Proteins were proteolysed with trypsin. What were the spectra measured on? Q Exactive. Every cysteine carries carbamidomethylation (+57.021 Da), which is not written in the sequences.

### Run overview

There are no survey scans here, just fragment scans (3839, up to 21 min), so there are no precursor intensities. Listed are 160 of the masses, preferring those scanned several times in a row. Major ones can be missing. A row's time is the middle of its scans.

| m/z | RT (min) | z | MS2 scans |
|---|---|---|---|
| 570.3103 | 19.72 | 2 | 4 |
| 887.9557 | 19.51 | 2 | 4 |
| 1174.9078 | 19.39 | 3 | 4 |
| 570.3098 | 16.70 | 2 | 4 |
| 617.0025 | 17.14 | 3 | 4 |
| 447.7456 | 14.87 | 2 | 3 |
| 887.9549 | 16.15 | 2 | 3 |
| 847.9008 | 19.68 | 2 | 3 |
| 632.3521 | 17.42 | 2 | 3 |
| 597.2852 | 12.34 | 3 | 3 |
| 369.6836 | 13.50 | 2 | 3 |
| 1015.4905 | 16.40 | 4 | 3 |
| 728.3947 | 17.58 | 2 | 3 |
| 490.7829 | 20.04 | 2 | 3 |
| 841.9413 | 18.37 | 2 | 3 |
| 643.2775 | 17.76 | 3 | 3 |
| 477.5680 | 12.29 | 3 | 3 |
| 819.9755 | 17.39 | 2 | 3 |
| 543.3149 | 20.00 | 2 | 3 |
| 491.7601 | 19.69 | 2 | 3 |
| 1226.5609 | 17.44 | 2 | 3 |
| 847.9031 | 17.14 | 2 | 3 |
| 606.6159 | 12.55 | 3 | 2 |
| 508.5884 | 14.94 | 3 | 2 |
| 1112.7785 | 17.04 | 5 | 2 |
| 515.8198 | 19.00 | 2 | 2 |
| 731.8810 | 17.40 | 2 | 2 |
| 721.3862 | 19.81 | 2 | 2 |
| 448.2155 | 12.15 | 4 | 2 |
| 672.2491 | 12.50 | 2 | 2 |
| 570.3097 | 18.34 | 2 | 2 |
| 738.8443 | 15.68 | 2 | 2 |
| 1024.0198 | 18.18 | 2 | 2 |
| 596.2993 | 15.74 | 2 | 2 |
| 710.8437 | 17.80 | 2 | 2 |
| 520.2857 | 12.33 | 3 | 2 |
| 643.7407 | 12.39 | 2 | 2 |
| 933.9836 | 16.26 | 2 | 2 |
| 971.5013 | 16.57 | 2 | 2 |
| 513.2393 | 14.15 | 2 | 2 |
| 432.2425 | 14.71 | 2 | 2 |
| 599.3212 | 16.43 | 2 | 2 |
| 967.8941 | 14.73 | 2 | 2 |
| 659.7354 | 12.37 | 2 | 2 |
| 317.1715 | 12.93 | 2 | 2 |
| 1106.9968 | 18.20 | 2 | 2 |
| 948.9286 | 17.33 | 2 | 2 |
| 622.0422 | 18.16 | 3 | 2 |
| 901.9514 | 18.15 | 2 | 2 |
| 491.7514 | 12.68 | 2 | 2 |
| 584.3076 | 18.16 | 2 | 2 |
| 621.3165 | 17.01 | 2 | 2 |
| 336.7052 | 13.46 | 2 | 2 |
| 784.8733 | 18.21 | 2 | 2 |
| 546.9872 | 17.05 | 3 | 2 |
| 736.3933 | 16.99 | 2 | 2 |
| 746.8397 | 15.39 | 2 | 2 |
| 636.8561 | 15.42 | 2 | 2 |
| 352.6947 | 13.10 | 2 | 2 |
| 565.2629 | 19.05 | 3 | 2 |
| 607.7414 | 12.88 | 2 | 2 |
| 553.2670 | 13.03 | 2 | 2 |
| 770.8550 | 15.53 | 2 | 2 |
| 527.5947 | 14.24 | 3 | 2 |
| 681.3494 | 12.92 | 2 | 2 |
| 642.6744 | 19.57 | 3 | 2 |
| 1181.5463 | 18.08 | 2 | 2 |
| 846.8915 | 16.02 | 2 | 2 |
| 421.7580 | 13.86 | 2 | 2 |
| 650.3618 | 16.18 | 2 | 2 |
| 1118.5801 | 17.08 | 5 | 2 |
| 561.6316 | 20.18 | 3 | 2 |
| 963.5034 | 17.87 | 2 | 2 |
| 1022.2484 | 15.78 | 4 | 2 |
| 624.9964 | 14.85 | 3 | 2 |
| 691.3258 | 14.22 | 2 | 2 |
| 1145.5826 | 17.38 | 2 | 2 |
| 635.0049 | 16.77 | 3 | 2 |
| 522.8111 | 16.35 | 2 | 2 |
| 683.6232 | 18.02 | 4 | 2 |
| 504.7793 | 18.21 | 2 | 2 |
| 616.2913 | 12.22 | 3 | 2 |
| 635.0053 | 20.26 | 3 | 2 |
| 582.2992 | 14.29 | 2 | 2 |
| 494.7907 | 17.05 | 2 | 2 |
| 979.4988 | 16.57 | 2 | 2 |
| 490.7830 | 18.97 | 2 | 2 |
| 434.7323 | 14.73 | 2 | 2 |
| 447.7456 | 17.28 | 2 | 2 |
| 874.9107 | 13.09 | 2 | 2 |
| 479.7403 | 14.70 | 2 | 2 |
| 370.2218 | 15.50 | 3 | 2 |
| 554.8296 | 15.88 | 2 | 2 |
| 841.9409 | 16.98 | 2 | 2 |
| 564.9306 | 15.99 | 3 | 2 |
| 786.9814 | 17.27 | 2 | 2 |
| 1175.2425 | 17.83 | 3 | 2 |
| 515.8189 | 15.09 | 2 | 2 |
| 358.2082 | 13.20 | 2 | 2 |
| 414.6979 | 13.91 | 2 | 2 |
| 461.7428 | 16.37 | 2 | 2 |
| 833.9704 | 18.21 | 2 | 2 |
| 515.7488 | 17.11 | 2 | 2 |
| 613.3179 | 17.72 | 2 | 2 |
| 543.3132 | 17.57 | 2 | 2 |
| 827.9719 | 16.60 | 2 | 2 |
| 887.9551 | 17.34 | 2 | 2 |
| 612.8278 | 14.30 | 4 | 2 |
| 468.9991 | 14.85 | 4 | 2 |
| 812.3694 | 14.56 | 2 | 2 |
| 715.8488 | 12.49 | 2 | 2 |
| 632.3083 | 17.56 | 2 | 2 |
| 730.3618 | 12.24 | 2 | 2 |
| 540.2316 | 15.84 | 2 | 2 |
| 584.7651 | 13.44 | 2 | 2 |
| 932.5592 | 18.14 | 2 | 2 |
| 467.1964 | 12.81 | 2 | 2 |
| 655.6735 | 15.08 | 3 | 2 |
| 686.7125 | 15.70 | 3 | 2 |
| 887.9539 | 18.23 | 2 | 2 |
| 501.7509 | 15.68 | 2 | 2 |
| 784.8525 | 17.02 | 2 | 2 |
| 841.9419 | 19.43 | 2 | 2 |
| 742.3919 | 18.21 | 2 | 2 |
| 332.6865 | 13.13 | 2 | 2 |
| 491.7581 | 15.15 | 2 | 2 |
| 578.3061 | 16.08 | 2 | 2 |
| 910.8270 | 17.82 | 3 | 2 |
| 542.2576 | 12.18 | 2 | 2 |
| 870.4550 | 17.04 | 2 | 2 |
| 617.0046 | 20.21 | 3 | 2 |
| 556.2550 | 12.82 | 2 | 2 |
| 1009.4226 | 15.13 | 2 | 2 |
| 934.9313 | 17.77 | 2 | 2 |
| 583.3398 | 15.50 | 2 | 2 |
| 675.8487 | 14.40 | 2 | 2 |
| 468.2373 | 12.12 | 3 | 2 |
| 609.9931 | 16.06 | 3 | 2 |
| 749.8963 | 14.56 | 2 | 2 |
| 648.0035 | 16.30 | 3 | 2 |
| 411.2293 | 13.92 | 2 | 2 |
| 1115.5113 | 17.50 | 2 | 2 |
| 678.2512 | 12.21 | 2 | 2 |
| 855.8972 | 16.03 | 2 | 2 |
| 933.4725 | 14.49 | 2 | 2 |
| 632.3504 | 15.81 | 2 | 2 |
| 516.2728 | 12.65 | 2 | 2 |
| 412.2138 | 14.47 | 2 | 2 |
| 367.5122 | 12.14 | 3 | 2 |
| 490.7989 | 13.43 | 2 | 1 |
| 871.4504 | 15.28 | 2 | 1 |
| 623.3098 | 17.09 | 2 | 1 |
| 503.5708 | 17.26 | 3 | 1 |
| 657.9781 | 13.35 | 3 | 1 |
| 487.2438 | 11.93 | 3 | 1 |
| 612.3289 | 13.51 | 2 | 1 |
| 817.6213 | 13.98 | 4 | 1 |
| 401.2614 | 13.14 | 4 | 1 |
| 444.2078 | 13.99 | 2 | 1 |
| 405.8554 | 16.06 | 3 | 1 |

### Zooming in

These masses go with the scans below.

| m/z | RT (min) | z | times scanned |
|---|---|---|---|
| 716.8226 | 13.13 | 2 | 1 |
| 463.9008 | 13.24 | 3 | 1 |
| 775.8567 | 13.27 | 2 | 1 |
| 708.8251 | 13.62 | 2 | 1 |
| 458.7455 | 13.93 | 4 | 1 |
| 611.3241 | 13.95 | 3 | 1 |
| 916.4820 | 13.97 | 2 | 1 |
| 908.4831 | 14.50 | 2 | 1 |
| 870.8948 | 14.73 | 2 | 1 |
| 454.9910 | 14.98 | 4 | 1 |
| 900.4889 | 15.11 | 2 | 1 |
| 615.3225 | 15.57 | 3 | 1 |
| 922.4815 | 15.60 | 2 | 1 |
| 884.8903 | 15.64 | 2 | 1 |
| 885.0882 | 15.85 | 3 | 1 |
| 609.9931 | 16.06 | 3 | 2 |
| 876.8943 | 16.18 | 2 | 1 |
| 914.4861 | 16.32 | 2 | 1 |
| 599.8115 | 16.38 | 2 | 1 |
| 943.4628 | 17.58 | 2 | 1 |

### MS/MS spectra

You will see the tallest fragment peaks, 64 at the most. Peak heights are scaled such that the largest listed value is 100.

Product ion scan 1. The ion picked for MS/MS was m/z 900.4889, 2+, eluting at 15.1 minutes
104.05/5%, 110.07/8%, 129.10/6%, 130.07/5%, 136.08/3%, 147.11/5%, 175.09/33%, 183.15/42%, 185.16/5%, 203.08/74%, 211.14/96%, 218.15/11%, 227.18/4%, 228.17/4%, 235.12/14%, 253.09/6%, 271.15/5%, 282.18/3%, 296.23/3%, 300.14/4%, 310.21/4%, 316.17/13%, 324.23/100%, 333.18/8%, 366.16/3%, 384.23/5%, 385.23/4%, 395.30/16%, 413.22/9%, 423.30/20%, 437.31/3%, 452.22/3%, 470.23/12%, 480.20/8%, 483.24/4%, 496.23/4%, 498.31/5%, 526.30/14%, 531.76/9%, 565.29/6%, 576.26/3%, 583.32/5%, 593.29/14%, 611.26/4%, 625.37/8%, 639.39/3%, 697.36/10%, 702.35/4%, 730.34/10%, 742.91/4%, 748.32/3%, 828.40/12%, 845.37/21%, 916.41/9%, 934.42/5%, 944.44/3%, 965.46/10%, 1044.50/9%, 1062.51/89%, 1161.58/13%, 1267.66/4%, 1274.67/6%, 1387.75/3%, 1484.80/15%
Assignments: 104.05 is M immonium, 110.07 is H immonium, 129.10 is y1-H2O, 147.11 is y1, 175.09 is a2, 183.15 is int IP-CO, 203.08 is b2, 211.14 is int IP, 218.15 is y2, 227.18 is int LL, 235.12 is int PH, 253.09 is int HD, 282.18 is int AIP, 310.21 is int LVP, 316.17 is b3, 324.23 is int IPL, 333.18 is y3, 366.16 is int PHM, 385.23 is a4, 413.22 is b4, 423.30 is int PLLV, 437.31 is int IPLL, 452.22 is y4-H2O, 470.23 is y4, 480.20 is int PHMN, 483.24 is y8^2, 496.23 is int HMNL, 498.31 is a5, 526.30 is b5, 531.76 is y9^2, 583.32 is y5, 593.29 is int PHMNL, 639.39 is b6, 697.36 is y6, 730.34 is int PHMNLH, 742.91 is y13^2, 828.40 is y7, 965.46 is y8, 1044.50 is y9-H2O, 1062.51 is y9, 1161.58 is y10, 1274.67 is y11, 1387.75 is y12, 1484.80 is y13
Leading candidate: MAIPLLVPHMNLHDAK, confident, 99%

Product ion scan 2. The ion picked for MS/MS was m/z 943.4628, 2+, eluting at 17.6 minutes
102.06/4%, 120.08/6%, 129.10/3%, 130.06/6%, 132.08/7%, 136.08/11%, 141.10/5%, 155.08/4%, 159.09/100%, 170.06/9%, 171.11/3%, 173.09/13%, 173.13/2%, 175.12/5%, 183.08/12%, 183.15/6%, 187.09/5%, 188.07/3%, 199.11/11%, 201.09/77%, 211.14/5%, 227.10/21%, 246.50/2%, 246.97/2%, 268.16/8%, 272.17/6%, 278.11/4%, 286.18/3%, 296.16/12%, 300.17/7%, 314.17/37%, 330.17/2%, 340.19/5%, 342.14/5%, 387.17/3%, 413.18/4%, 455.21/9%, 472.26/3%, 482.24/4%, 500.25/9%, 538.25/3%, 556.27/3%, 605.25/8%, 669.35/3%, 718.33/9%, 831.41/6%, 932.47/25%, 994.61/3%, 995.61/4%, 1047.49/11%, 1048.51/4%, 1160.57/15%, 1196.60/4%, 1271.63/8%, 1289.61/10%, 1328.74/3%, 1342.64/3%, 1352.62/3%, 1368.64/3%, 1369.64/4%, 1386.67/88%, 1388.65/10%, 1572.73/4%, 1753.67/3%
Assignments: 102.06 is a1, 159.09 is W immonium, 173.09 is a2, 183.08 is b2-H2O, 199.11 is int PE-CO, 201.09 is b2, 227.10 is int PE, 272.17 is int LW-CO, 286.18 is a3, 296.16 is b3-H2O, 300.17 is int LW, 314.17 is b3, 330.17 is int LDT, 340.19 is int PEL, 413.18 is int WPE, 455.21 is int PELD, 482.24 is b4-H2O, 500.25 is b4, 605.25 is y5, 669.35 is int PELDTI, 718.33 is y6, 831.41 is y7, 932.47 is y8, 1047.49 is y9, 1160.57 is y10, 1289.61 is y11, 1368.64 is y12-H2O, 1369.64 is y12-NH3, 1386.67 is y12, 1572.73 is y13
Leading candidate: EALWPELDTILREEGD, confident, 99%

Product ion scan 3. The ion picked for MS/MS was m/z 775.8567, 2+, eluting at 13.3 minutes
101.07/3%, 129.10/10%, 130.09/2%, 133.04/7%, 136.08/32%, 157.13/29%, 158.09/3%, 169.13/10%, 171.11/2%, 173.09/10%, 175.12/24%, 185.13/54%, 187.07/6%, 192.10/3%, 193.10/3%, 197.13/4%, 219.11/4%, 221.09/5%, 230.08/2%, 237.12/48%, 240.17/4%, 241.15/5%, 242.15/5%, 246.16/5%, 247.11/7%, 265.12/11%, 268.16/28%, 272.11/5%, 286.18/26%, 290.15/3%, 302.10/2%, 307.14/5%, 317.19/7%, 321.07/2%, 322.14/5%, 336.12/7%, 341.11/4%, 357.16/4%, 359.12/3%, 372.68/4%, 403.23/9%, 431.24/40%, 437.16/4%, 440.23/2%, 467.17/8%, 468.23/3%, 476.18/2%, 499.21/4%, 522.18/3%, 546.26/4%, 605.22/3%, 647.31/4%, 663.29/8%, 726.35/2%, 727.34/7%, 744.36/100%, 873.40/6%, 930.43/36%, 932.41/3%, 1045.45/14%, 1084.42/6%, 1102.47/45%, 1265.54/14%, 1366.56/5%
Assignments: 136.08 is Y immonium, 157.13 is a2, 158.09 is y1-NH3, 173.09 is int AT, 175.12 is y1, 185.13 is b2, 187.07 is int GE, 193.10 is int YG-CO, 221.09 is int YG, 230.08 is int DN, 237.12 is int TY-CO, 246.16 is y2, 247.11 is int TY-H2O, 265.12 is int TY, 268.16 is b3-H2O, 286.18 is b3, 302.10 is int DGE, 317.19 is y3, 322.14 is int TYG, 336.12 is int YGD, 359.12 is int GDGE, 372.68 is y7^2, 431.24 is y4, 437.16 is int TYGD, 499.21 is int PTDNA, 546.26 is y5, 647.31 is y6, 726.35 is y7-H2O, 727.34 is y7-NH3, 744.36 is y7, 873.40 is y8, 930.43 is y9, 1045.45 is y10, 1102.47 is y11, 1265.54 is y12
Leading candidate: LATYGDGEPTDNAAR, confident, 99%

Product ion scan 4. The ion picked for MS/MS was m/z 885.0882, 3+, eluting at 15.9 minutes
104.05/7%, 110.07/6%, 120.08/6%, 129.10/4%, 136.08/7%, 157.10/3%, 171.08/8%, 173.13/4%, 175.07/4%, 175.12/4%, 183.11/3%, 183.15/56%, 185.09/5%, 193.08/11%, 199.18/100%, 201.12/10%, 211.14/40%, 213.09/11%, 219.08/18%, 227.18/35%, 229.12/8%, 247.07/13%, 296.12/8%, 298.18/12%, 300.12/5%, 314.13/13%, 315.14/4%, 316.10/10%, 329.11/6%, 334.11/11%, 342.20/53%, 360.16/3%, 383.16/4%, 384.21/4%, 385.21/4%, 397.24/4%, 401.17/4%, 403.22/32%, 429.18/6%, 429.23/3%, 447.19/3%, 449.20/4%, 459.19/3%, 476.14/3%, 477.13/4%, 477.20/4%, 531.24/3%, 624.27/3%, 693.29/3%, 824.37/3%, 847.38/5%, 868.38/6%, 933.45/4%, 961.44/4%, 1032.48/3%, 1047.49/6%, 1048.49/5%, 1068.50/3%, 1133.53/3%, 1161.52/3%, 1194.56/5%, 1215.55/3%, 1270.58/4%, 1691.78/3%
Assignments: 104.05 is M immonium, 110.07 is H immonium, 120.08 is F immonium, 136.08 is Y immonium, 157.10 is int SP-CO, 173.13 is int SL-CO, 175.07 is y2-H2O, 183.11 is int SL-H2O, 183.15 is int PI-CO, 185.09 is int SP, 193.08 is y2, 199.18 is a2, 201.12 is int SL, 211.14 is int PI, 213.09 is int PD, 219.08 is int MS, 227.18 is b2, 229.12 is int LD, 247.07 is int DM, 296.12 is int PDT-H2O, 298.18 is int PIS, 300.12 is int SPD, 314.13 is int PDT, 316.10 is int DMS-H2O, 334.11 is int DMS, 342.20 is b3, 360.16 is int LDM, 385.21 is y4-H2O, 401.17 is int SPDT, 403.22 is y4, 477.20 is int PDTY, 624.27 is int PDTYF, 847.38 is y23^3, 933.45 is y9, 1047.49 is y19^2, 1133.53 is y11
Leading candidate: LLDMSPDTYFSLHAEKEDGTPISS, fairly confident, 90%

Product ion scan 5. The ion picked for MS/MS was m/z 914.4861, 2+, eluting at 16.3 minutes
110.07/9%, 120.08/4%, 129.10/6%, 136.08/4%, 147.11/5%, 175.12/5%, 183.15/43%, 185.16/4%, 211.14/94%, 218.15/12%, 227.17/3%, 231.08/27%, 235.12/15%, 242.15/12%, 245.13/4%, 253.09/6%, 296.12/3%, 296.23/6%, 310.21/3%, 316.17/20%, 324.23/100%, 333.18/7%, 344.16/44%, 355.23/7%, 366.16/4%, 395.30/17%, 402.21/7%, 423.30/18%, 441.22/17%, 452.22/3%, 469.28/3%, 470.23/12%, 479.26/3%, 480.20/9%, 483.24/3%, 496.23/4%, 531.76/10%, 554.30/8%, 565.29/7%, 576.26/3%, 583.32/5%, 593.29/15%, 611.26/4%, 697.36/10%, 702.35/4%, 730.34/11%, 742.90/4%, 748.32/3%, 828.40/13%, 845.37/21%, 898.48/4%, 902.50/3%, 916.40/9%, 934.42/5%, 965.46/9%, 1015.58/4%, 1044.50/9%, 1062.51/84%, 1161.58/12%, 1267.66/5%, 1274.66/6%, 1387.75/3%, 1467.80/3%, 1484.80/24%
Against scan 1, the neutral mass is about 27.99 Da heavier. Shared peaks include that scan's y8^2, y9, y9^2, y10, y11, y12, y13 and y13^2. Shifted by that mass: that scan's b2 to 231.08, b3 to 344.16, b4 to 441.22, b5 to 554.30.
Assignments: 110.07 is H immonium, 129.10 is y1-H2O, 147.11 is y1, 183.15 is int IP-CO, 211.14 is int IP, 218.15 is y2, 227.17 is int LL, 231.08 is b2, 235.12 is int PH, 253.09 is int HD, 310.21 is int LVP, 316.17 is a3, 324.23 is int IPL, 333.18 is y3, 344.16 is b3, 366.16 is int PHM, 423.30 is int PLLV, 441.22 is b4, 470.23 is y4, 480.20 is int PHMN, 483.24 is y8^2, 496.23 is int HMNL, 531.76 is y9^2, 554.30 is b5, 583.32 is y5, 593.29 is int PHMNL, 697.36 is y6, 730.34 is int PHMNLH, 742.90 is y13^2, 828.40 is y7, 965.46 is y8, 1044.50 is y9-H2O, 1062.51 is y9, 1161.58 is y10, 1274.66 is y11, 1387.75 is y12, 1484.80 is y13
Leading candidate: (+27.99)-MAIPLLVPHMNLHDAK, fairly confident, 90%

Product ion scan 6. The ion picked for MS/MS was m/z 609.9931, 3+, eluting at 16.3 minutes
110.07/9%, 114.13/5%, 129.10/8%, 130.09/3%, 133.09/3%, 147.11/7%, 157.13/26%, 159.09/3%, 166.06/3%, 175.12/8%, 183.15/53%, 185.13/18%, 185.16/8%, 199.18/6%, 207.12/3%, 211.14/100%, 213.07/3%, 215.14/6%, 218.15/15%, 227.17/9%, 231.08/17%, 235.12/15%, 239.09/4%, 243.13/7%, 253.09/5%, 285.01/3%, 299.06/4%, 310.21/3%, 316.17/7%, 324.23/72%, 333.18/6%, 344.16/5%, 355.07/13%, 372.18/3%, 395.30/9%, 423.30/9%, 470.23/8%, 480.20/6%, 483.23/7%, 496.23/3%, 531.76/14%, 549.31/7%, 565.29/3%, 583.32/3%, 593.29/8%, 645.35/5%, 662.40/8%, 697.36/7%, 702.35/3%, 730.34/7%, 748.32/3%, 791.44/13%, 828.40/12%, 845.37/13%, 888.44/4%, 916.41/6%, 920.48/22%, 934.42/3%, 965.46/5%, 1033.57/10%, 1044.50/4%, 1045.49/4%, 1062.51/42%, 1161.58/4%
The same neutral mass as scan 5, in a different charge state and at about the same time. Shared peaks include scan 5's y5, y6, y7, y8, y8^2, y9, y9^2 and y10.
Assignments: 110.07 is H immonium, 129.10 is y1-H2O, 130.09 is y1-NH3, 147.11 is y1, 213.07 is b2-H2O, 218.15 is y2, 231.08 is b2, 310.21 is int LVP, 316.17 is a3, 324.23 is int IPL, 333.18 is y3, 344.16 is b3, 423.30 is int PLLV, 470.23 is y4, 480.20 is int PHMN, 483.23 is y8^2, 496.23 is int HMNL, 531.76 is y9^2, 583.32 is y5, 593.29 is int PHMNL, 697.36 is y6, 730.34 is int PHMNLH, 828.40 is y7, 965.46 is y8, 1044.50 is y9-H2O, 1045.49 is y9-NH3, 1062.51 is y9, 1161.58 is y10
Leading candidate: (+27.99)-MAIPLLVPHMNLHDAK, fairly confident, 85%

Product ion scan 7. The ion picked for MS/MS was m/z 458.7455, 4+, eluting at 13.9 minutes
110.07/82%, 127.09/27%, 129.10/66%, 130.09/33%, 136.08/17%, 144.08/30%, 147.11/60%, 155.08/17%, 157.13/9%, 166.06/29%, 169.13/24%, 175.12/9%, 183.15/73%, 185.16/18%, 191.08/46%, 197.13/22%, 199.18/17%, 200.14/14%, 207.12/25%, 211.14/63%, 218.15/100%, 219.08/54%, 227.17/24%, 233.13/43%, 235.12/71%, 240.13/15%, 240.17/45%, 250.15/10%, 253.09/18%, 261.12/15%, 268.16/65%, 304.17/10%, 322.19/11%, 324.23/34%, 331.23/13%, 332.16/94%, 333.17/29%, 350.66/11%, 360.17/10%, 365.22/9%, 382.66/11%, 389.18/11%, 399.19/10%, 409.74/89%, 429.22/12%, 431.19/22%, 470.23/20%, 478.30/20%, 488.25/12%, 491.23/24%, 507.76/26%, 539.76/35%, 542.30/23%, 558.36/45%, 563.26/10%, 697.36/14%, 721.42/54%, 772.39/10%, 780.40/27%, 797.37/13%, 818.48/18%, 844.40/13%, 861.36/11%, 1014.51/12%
Compared with scan 1, this peptide measures about 31.99 Da heavier. Shared peaks include scan 1's y1, y2, y3, y4 and y6.
Assignments: 110.07 is H immonium, 129.10 is y1-H2O, 130.09 is y1-NH3, 147.11 is y1, 155.08 is b2-CH4SO, 191.08 is a2, 200.14 is y2-H2O, 218.15 is y2, 219.08 is b2, 233.13 is y6^3, 268.16 is b3-CH4SO, 304.17 is a3, 324.23 is int IPL, 332.16 is b3, 333.17 is y3, 360.17 is y9^3, 429.22 is b4, 470.23 is y4, 478.30 is b5-CH4SO, 491.23 is y8^2, 507.76 is y9-CH4SO^2, 539.76 is y9^2, 542.30 is b5, 697.36 is y6, 780.40 is y7-CH4SO, 844.40 is y7, 1014.51 is y9-CH4SO
Leading candidate: M(+15.99)AIPLLVPHM(+15.99)NLHDAK, confident, 99%

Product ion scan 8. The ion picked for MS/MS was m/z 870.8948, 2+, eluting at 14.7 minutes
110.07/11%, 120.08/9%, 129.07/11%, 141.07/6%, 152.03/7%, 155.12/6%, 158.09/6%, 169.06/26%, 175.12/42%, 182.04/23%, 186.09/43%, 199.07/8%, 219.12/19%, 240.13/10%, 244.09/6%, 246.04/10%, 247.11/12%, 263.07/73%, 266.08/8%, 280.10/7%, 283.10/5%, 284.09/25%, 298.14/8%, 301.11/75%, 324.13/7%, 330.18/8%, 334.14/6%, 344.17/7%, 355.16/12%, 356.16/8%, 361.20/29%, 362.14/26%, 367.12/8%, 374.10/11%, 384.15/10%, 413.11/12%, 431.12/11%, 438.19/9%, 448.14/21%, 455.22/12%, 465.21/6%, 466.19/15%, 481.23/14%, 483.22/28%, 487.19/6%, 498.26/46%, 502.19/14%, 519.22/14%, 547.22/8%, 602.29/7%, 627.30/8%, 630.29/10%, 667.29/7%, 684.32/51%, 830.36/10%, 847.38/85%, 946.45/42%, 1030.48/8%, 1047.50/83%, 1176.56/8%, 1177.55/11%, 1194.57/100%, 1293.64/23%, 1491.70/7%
Assignments: 110.07 is H immonium, 120.08 is F immonium, 158.09 is a2, 169.06 is b2-NH3, 175.12 is y1, 186.09 is b2, 219.12 is int M(+15.99)V-CO, 244.09 is int QD, 247.11 is int M(+15.99)V, 263.07 is int DM(+15.99), 283.10 is b3-H2O, 284.09 is b3-NH3, 301.11 is b3, 344.17 is y2-NH3, 361.20 is y2, 362.14 is int DM(+15.99)V, 384.15 is b4-CH4SO, 431.12 is b4-NH3, 448.14 is b4, 481.23 is y3-NH3, 483.22 is b5-CH4SO, 487.19 is int YGEH, 498.26 is y3, 519.22 is a5, 547.22 is b5, 627.30 is y4, 630.29 is b6-CH4SO, 667.29 is y5-NH3, 684.32 is y5, 830.36 is y6-NH3, 847.38 is y6, 946.45 is y7, 1030.48 is y8-NH3, 1047.50 is y8, 1176.56 is y9-H2O, 1177.55 is y9-NH3, 1194.57 is y9, 1293.64 is y10, 1491.70 is y12-CH4SO
Leading candidate: GQDM(+15.99)VFTVYGEHWR, confident, 99%

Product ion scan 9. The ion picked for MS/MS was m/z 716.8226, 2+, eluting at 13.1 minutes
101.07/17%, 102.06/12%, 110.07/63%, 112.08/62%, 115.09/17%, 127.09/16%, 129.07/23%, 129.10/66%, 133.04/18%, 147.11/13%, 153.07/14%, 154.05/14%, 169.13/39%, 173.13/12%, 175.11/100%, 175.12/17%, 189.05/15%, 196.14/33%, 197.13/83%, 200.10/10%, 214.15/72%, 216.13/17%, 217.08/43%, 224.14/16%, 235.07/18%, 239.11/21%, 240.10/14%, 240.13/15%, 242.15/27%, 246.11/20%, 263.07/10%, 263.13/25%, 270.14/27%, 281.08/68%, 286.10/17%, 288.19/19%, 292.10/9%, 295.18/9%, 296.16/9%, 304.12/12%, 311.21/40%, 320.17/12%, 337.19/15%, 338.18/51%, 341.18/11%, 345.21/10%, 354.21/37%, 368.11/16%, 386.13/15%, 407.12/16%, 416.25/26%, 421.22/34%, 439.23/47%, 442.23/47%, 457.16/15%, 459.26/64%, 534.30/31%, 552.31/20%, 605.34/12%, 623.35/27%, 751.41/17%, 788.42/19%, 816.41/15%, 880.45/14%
Assignments: 101.07 is Q immonium, 102.06 is E immonium, 110.07 is H immonium, 173.13 is a2, 217.08 is y2-CH4SO, 263.07 is y2-H2O, 281.08 is y2, 292.10 is int GSM(+15.99), 304.12 is y3-CH4SO, 320.17 is b3-H2O, 338.18 is b3, 368.11 is y3, 407.12 is y4-H2O, 421.22 is b4-H2O, 439.23 is b4, 442.23 is int IAQE, 534.30 is b5-H2O, 552.31 is b5, 605.34 is b6-H2O, 623.35 is b6, 751.41 is b7, 880.45 is b8
Leading candidate: SLHTIAQEQGSM(+15.99)D, confident, 99%

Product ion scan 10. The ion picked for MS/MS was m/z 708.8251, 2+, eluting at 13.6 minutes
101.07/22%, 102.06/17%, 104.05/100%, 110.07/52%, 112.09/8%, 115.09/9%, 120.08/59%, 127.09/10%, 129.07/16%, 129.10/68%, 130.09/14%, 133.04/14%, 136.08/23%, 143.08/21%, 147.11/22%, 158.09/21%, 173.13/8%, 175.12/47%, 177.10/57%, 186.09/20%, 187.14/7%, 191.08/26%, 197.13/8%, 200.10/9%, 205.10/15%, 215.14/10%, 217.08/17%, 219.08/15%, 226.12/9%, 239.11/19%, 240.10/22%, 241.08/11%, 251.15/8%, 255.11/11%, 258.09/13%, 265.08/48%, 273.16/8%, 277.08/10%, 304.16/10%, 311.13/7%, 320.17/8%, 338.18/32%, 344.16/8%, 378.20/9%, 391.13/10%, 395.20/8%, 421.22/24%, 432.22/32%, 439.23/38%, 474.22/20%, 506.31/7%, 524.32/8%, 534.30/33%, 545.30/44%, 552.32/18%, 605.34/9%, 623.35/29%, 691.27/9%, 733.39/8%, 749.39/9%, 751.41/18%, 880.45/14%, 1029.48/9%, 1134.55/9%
Against scan 9, the neutral mass is about 15.99 Da lighter. Recurring here: that scan's b3, b4, b5, b6, b7 and b8. Moved by the same mass: that scan's y2 to 265.08.
Assignments: 101.07 is Q immonium, 102.06 is E immonium, 104.05 is M immonium, 110.07 is H immonium, 173.13 is a2, 265.08 is y2, 320.17 is b3-H2O, 338.18 is b3, 391.13 is y4-H2O, 421.22 is b4-H2O, 432.22 is b8-NH3^2, 439.23 is b4, 524.32 is a5, 534.30 is b5-H2O, 552.32 is b5, 605.34 is b6-H2O, 623.35 is b6, 733.39 is b7-H2O, 751.41 is b7, 880.45 is b8, 1134.55 is b11-H2O
Leading candidate: SLHTIAQEQGSMD, confident, 99%

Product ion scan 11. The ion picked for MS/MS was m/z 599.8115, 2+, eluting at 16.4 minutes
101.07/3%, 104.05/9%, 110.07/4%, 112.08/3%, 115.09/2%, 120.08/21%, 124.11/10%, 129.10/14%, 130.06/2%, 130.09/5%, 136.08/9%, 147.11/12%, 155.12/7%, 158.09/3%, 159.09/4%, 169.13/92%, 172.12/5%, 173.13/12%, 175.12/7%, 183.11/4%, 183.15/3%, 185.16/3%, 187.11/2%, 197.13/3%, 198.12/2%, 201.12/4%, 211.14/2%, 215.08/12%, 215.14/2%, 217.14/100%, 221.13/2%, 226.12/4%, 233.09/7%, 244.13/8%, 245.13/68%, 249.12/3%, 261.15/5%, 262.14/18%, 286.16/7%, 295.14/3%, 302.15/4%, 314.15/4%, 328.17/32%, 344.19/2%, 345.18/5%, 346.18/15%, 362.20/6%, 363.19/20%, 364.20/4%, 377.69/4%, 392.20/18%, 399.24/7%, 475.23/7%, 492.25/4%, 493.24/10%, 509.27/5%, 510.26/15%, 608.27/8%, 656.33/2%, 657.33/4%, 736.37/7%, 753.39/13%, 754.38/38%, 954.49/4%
Assignments: 104.05 is M immonium, 120.08 is F immonium, 129.10 is y1-H2O, 130.09 is y1-NH3, 147.11 is y1, 169.13 is int VP-CO, 173.13 is int TV-CO, 183.11 is int TV-H2O, 197.13 is int VP, 201.12 is int TV, 215.08 is int MT-H2O, 217.14 is a2, 221.13 is int FT-CO, 233.09 is int MT, 244.13 is y2-H2O, 245.13 is b2, 249.12 is int FT, 262.14 is y2, 295.14 is int FF, 328.17 is b3-H2O, 344.19 is int VPF, 345.18 is y3-H2O, 346.18 is b3, 363.19 is y3, 377.69 is y6^2, 392.20 is int PFF, 492.25 is y4-H2O, 493.24 is int PFFT, 510.26 is y4, 608.27 is int PFFTN(+0.98), 657.33 is y5, 736.37 is y6-H2O, 754.38 is y6, 954.49 is y8
Leading candidate: IMTVPFFTN(+0.98)K, fairly confident, 90%

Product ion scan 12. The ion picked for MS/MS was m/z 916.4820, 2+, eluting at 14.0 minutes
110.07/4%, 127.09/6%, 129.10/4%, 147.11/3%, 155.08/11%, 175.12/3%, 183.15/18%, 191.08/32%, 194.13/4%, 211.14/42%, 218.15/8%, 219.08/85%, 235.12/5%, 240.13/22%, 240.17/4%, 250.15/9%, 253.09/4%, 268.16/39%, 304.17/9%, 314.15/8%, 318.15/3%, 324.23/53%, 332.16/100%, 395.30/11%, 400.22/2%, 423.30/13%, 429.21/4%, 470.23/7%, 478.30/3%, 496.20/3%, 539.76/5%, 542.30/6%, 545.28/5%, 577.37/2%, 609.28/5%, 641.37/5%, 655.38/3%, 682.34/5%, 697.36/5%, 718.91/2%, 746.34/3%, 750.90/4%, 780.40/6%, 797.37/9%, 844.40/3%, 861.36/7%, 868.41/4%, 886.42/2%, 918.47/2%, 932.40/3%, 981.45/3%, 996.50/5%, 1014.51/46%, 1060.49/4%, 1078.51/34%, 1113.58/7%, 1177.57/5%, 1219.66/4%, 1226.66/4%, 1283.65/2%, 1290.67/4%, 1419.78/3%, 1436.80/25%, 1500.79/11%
Same neutral mass as scan 7, at another charge and at about the same time. Recurring here: scan 7's b4, b5, y1, y2, y4, y6, y7 and y9^2.
Assignments: 110.07 is H immonium, 129.10 is y1-H2O, 147.11 is y1, 155.08 is b2-CH4SO, 183.15 is int IP-CO, 191.08 is a2, 211.14 is int IP, 218.15 is y2, 219.08 is b2, 235.12 is int PH, 253.09 is int HD, 268.16 is b3-CH4SO, 304.17 is a3, 314.15 is b3-H2O, 324.23 is int IPL, 332.16 is b3, 423.30 is int PLLV, 429.21 is b4, 470.23 is y4, 478.30 is b5-CH4SO, 496.20 is int PHM(+15.99)N, 539.76 is y9^2, 542.30 is b5, 609.28 is int PHM(+15.99)NL, 655.38 is b6, 697.36 is y6, 718.91 is y13-CH4SO^2, 746.34 is int PHM(+15.99)NLH, 750.90 is y13^2, 780.40 is y7-CH4SO, 844.40 is y7, 981.45 is y8, 1014.51 is y9-CH4SO, 1060.49 is y9-H2O, 1078.51 is y9, 1113.58 is y10-CH4SO, 1177.57 is y10, 1226.66 is y11-CH4SO, 1436.80 is y13-CH4SO, 1500.79 is y13
Leading candidate: M(+15.99)AIPLLVPHM(+15.99)NLHDAK, confident, 99%

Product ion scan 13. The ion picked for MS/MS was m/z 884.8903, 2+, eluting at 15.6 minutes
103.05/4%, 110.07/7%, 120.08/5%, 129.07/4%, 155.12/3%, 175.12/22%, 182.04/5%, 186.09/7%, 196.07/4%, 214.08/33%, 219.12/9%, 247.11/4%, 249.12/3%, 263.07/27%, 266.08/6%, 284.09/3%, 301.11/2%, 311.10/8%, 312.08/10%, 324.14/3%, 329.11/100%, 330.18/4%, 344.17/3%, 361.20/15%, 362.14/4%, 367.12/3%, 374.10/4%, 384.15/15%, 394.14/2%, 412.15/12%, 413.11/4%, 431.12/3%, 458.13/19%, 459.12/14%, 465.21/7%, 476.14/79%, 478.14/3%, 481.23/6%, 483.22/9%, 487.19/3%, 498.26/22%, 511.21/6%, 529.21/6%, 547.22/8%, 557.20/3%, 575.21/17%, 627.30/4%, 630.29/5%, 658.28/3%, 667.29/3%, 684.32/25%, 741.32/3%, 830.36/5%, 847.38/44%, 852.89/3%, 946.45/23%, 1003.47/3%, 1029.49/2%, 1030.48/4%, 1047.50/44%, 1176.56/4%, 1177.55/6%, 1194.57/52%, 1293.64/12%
Against scan 8, this peptide measures about 27.99 Da heavier. The peaks in common include scan 8's y3, y4, y5, y6, y7, y8, y9 and y10. Moved by the same mass: scan 8's b2 to 214.08, b3 to 329.11, b4 to 476.14, b5 to 575.21.
Assignments: 110.07 is H immonium, 120.08 is F immonium, 175.12 is y1, 186.09 is a2, 196.07 is b2-H2O, 214.08 is b2, 219.12 is int M(+15.99)V-CO, 247.11 is int M(+15.99)V, 249.12 is int FT, 263.07 is int DM(+15.99), 301.11 is a3, 311.10 is b3-H2O, 312.08 is b3-NH3, 329.11 is b3, 344.17 is y2-NH3, 361.20 is y2, 362.14 is int DM(+15.99)V, 412.15 is b4-CH4SO, 458.13 is b4-H2O, 459.12 is b4-NH3, 476.14 is b4, 481.23 is y3-NH3, 487.19 is int YGEH, 498.26 is y3, 511.21 is b5-CH4SO, 547.22 is a5, 557.20 is b5-H2O, 575.21 is b5, 627.30 is y4, 658.28 is b6-CH4SO, 667.29 is y5-NH3, 684.32 is y5, 830.36 is y6-NH3, 847.38 is y6, 852.89 is precursor-CH4SO^2, 946.45 is y7, 1029.49 is y8-H2O, 1030.48 is y8-NH3, 1047.50 is y8, 1176.56 is y9-H2O, 1177.55 is y9-NH3, 1194.57 is y9, 1293.64 is y10
Leading candidate: (+27.99)-GQDM(+15.99)VFTVYGEHWR, fairly confident, 85%

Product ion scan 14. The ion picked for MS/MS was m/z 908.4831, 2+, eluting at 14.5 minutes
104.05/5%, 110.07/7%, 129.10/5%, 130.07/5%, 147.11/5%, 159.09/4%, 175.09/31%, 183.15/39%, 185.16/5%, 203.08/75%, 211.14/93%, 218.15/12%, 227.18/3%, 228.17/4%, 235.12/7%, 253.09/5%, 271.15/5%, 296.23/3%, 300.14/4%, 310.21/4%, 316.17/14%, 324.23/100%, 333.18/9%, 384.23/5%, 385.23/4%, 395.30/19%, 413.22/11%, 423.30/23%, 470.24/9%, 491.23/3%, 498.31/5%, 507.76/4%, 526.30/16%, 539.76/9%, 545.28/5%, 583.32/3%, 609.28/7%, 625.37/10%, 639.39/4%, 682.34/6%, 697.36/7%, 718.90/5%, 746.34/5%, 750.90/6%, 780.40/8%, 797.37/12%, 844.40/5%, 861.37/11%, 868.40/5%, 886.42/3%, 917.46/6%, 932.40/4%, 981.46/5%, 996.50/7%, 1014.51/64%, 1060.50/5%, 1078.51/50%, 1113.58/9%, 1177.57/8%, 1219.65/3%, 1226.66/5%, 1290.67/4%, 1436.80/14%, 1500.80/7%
Against scan 12, this peptide measures about 16.00 Da lighter. Recurring here: scan 12's y6, y7, y8, y9, y9^2, y10, y13 and y13^2. Moved by the same mass: scan 12's b2 to 203.08, b3 to 316.17, b4 to 413.22, b5 to 526.30, b6 to 639.39.
Assignments: 104.05 is M immonium, 110.07 is H immonium, 129.10 is y1-H2O, 147.11 is y1, 175.09 is a2, 203.08 is b2, 218.15 is y2, 310.21 is int LVP, 316.17 is b3, 324.23 is int IPL, 333.18 is y3, 385.23 is a4, 413.22 is b4, 423.30 is int PLLV, 470.24 is y4, 491.23 is y8^2, 498.31 is a5, 507.76 is y9-CH4SO^2, 526.30 is b5, 539.76 is y9^2, 583.32 is y5, 609.28 is int PHM(+15.99)NL, 639.39 is b6, 697.36 is y6, 718.90 is y13-CH4SO^2, 746.34 is int PHM(+15.99)NLH, 750.90 is y13^2, 780.40 is y7-CH4SO, 844.40 is y7, 917.46 is y8-CH4SO, 981.46 is y8, 1014.51 is y9-CH4SO, 1060.50 is y9-H2O, 1078.51 is y9, 1113.58 is y10-CH4SO, 1177.57 is y10, 1226.66 is y11-CH4SO, 1290.67 is y11, 1436.80 is y13-CH4SO, 1500.80 is y13
Leading candidate: MAIPLLVPHM(+15.99)NLHDAK, confident, 99%

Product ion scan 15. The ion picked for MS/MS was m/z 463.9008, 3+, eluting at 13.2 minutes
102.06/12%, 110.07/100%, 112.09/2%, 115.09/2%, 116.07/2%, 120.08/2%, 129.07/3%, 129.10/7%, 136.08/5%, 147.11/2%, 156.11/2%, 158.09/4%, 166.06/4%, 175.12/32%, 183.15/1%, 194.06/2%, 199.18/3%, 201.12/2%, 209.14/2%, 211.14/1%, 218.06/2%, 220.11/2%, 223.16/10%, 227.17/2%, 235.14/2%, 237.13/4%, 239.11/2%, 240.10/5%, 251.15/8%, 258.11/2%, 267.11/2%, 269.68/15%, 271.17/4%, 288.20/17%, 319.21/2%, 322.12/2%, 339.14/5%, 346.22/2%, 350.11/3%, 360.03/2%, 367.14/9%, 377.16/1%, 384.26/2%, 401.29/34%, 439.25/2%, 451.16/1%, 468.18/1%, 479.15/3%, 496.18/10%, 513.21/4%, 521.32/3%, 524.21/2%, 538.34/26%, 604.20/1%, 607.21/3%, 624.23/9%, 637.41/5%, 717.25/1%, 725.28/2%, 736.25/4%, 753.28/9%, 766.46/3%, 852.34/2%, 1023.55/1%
Assignments: none made
Leading candidate: no peptide assigned

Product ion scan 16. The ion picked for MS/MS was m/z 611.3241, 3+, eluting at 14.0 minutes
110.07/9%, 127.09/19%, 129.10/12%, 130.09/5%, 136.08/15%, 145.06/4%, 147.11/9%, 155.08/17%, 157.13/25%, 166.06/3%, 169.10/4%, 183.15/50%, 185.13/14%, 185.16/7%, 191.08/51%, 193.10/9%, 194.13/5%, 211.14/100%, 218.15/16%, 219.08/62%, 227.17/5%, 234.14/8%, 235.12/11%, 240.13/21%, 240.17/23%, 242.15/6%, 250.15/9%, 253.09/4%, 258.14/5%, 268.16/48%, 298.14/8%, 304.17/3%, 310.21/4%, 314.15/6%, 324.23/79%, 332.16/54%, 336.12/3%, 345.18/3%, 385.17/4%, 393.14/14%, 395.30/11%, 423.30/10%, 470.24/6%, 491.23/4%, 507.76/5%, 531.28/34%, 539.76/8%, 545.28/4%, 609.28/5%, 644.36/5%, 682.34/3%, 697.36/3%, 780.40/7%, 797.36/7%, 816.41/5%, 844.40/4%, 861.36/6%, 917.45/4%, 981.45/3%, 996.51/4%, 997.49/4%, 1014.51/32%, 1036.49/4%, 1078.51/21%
The same neutral mass as scan 12, at another charge and at about the same time. Recurring here: scan 12's y1, y2, y4, y6, y7, y8, y9 and y9^2.
Assignments: 110.07 is H immonium, 129.10 is y1-H2O, 130.09 is y1-NH3, 147.11 is y1, 155.08 is b2-CH4SO, 191.08 is a2, 218.15 is y2, 219.08 is b2, 268.16 is b3-CH4SO, 304.17 is a3, 310.21 is int LVP, 314.15 is b3-H2O, 324.23 is int IPL, 332.16 is b3, 423.30 is int PLLV, 470.24 is y4, 491.23 is y8^2, 507.76 is y9-CH4SO^2, 539.76 is y9^2, 609.28 is int PHM(+15.99)NL, 697.36 is y6, 780.40 is y7-CH4SO, 844.40 is y7, 917.45 is y8-CH4SO, 981.45 is y8, 1014.51 is y9-CH4SO, 1078.51 is y9
Leading candidate: M(+15.99)AIPLLVPHM(+15.99)NLHDAK, confident, 99%

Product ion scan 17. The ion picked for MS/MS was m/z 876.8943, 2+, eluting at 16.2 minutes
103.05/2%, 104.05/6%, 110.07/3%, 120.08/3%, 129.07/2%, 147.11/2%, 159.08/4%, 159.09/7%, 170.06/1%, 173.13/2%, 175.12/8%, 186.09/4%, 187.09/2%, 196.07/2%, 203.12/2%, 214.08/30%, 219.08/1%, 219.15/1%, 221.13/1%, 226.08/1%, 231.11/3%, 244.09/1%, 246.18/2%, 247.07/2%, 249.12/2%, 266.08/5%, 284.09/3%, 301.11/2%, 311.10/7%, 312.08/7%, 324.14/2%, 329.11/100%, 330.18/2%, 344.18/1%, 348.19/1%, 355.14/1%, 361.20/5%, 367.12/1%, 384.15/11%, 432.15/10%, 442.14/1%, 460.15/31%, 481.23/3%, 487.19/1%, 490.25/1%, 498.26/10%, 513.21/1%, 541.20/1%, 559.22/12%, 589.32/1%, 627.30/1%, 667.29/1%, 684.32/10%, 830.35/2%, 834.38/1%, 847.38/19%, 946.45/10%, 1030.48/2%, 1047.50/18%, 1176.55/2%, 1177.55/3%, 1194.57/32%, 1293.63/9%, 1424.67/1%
Relative to scan 13, this peptide measures about 15.99 Da lighter. Shared peaks include scan 13's y3, y4, y5, y6, y7, y8, y9 and y10. Shifted by that mass: scan 13's b4 to 460.15, b5 to 559.22.
Assignments: 104.05 is M immonium, 110.07 is H immonium, 120.08 is F immonium, 159.09 is W immonium, 175.12 is y1, 186.09 is a2, 196.07 is b2-H2O, 203.12 is int MV-CO, 214.08 is b2, 219.08 is int DM-CO, 221.13 is int FT-CO, 231.11 is int MV, 244.09 is int QD, 247.07 is int DM, 249.12 is int FT, 301.11 is a3, 311.10 is b3-H2O, 312.08 is b3-NH3, 329.11 is b3, 348.19 is int VFT, 361.20 is y2, 432.15 is a4, 442.14 is b4-H2O, 460.15 is b4, 481.23 is y3-NH3, 487.19 is int YGEH, 498.26 is y3, 541.20 is b5-H2O, 559.22 is b5, 627.30 is y4, 667.29 is y5-NH3, 684.32 is y5, 830.35 is y6-NH3, 834.38 is y13^2, 847.38 is y6, 946.45 is y7, 1030.48 is y8-NH3, 1047.50 is y8, 1176.55 is y9-H2O, 1177.55 is y9-NH3, 1194.57 is y9, 1293.63 is y10, 1424.67 is y11
Leading candidate: (+27.99)-GQDMVFTVYGEHWR, fairly confident, 85%

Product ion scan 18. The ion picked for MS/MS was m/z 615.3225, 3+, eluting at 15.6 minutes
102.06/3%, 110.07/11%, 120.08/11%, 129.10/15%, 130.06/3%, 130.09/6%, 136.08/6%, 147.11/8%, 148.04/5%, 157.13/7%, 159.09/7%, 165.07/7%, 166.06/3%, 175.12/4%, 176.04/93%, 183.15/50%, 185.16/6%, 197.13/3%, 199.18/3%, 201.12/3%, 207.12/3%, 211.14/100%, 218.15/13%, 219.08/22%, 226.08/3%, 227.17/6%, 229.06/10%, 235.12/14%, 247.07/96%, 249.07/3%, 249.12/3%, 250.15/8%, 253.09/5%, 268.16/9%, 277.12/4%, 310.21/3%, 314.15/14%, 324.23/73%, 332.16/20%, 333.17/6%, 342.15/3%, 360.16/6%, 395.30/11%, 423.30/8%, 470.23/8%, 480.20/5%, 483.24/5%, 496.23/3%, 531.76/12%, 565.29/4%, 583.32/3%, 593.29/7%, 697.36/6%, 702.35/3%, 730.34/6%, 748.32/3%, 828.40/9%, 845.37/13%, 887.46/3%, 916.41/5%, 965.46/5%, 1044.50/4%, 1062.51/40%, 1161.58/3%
Relative to scan 7, the neutral mass is about 11.99 Da heavier. Recurring here: scan 7's y1, y2, y3, y4 and y6.
Assignments: 110.07 is H immonium, 129.10 is y1-H2O, 130.09 is y1-NH3, 147.11 is y1, 148.04 is a1, 176.04 is b1, 183.15 is int IP-CO, 197.13 is int VP, 199.18 is int LL-CO, 201.12 is y2-NH3, 207.12 is int PH-CO, 211.14 is int IP, 218.15 is y2, 219.08 is a2, 227.17 is int LL, 229.06 is b2-H2O, 235.12 is int PH, 247.07 is b2, 253.09 is int HD, 310.21 is int LVP, 324.23 is int IPL, 332.16 is a3, 333.17 is y3, 342.15 is b3-H2O, 360.16 is b3, 423.30 is int PLLV, 470.23 is y4, 480.20 is int PHMN, 483.24 is y8^2, 496.23 is int HMNL, 531.76 is y9^2, 583.32 is y5, 593.29 is int PHMNL, 697.36 is y6, 730.34 is int PHMNLH, 828.40 is y7, 965.46 is y8, 1044.50 is y9-H2O, 1062.51 is y9, 1161.58 is y10
Leading candidate: (+27.99)-M(+15.99)AIPLLVPHMNLHDAK, fairly confident, 85%

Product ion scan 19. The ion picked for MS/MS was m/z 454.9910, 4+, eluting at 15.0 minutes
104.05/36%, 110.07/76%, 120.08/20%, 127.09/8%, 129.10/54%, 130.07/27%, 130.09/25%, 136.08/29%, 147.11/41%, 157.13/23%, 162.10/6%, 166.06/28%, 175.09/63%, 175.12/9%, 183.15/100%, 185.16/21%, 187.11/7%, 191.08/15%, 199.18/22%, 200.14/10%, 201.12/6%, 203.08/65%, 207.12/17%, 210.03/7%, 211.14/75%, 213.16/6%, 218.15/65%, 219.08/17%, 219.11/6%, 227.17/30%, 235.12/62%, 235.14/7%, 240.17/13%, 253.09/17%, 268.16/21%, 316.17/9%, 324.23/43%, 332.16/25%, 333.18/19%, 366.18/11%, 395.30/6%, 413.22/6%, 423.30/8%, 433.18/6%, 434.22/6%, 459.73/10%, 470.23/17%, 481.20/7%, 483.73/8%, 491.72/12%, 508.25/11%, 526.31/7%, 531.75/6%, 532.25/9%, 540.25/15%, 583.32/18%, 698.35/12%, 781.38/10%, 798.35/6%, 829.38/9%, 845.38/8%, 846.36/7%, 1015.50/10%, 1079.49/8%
Compared with scan 14, this peptide measures about 0.98 Da heavier. Recurring here: that scan's b3, b4, b5, y1, y2, y3, y4 and y5. Shifted by that mass, divided by the ion's charge: scan 14's y6 to 698.35, y7 to 845.38, y8^2 to 491.72, y9 to 1079.49, y9^2 to 540.25.
Assignments: 104.05 is M immonium, 110.07 is H immonium, 129.10 is y1-H2O, 130.09 is y1-NH3, 147.11 is y1, 175.09 is a2, 200.14 is y2-H2O, 201.12 is y2-NH3, 203.08 is b2, 218.15 is y2, 316.17 is b3, 324.23 is int IPL, 333.18 is y3, 366.18 is int N(+0.98)LH, 413.22 is b4, 423.30 is int PLLV, 459.73 is y8-CH4SO^2, 470.23 is y4, 491.72 is y8^2, 508.25 is y9-CH4SO^2, 526.31 is b5, 540.25 is y9^2, 583.32 is y5, 698.35 is y6, 781.38 is y7-CH4SO, 845.38 is y7, 1015.50 is y9-CH4SO, 1079.49 is y9
Leading candidate: MAIPLLVPHM(+15.99)N(+0.98)LHDAK, fairly confident, 90%

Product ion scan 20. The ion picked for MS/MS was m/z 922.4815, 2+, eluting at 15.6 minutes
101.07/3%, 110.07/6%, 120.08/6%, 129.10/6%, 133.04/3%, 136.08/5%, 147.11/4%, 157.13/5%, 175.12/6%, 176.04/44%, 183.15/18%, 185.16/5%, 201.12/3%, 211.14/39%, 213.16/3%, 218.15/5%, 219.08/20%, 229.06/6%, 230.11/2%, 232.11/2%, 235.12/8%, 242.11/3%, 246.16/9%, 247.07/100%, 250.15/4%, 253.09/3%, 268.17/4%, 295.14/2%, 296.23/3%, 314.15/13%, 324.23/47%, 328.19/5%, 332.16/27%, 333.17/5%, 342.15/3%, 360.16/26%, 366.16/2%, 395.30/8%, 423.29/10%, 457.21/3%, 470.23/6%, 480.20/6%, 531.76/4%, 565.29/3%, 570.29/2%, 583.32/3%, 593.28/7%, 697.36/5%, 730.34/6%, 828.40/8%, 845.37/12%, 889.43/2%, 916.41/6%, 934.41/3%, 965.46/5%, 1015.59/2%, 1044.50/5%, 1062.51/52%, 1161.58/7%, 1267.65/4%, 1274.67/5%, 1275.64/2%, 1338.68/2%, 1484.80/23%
The same neutral mass as scan 18, at another charge and at about the same time. Shared peaks include scan 18's y4, y5, y6, y7, y8, y9, y9^2 and y10.
Assignments: 110.07 is H immonium, 129.10 is y1-H2O, 147.11 is y1, 176.04 is b1, 183.15 is int IP-CO, 185.16 is int LV-CO, 201.12 is y2-NH3, 211.14 is int IP, 213.16 is int LV, 218.15 is y2, 219.08 is a2, 229.06 is b2-H2O, 235.12 is int PH, 247.07 is b2, 253.09 is int HD, 324.23 is int IPL, 332.16 is a3, 333.17 is y3, 342.15 is b3-H2O, 360.16 is b3, 423.29 is int PLLV, 457.21 is b4, 470.23 is y4, 480.20 is int PHMN, 531.76 is y9^2, 565.29 is b10-H2O^2, 570.29 is b5, 583.32 is y5, 593.28 is int PHMNL, 697.36 is y6, 730.34 is int PHMNLH, 828.40 is y7, 965.46 is y8, 1044.50 is y9-H2O, 1062.51 is y9, 1161.58 is y10, 1274.67 is y11, 1484.80 is y13
Leading candidate: (+27.99)-M(+15.99)AIPLLVPHMNLHDAK, fairly confident, 90%

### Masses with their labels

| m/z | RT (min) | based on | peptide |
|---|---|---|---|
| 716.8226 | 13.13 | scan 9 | SLHTIAQEQGSM(+15.99)D |
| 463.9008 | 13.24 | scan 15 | unknown |
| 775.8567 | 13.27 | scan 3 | LATYGDGEPTDNAAR |
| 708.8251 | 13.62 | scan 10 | SLHTIAQEQGSMD |
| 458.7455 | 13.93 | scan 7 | M(+15.99)AIPLLVPHM(+15.99)NLHDAK |
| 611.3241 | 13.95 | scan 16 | M(+15.99)AIPLLVPHM(+15.99)NLHDAK |
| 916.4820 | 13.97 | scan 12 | M(+15.99)AIPLLVPHM(+15.99)NLHDAK |
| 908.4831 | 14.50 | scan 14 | MAIPLLVPHM(+15.99)NLHDAK |
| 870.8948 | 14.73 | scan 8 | GQDM(+15.99)VFTVYGEHWR |
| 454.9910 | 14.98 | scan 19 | MAIPLLVPHM(+15.99)N(+0.98)LHDAK |
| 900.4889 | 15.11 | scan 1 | MAIPLLVPHMNLHDAK |
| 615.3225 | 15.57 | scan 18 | (+27.99)-M(+15.99)AIPLLVPHMNLHDAK |
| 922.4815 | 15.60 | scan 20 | (+27.99)-M(+15.99)AIPLLVPHMNLHDAK |
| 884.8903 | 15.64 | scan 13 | (+27.99)-GQDM(+15.99)VFTVYGEHWR |
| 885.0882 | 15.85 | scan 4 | LLDMSPDTYFSLHAEKEDGTPISS |
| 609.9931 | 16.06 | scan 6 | (+27.99)-MAIPLLVPHMNLHDAK |
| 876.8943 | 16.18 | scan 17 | (+27.99)-GQDMVFTVYGEHWR |
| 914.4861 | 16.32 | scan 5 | (+27.99)-MAIPLLVPHMNLHDAK |
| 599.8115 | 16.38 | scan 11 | IMTVPFFTN(+0.98)K |
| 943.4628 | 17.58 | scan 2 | EALWPELDTILREEGD |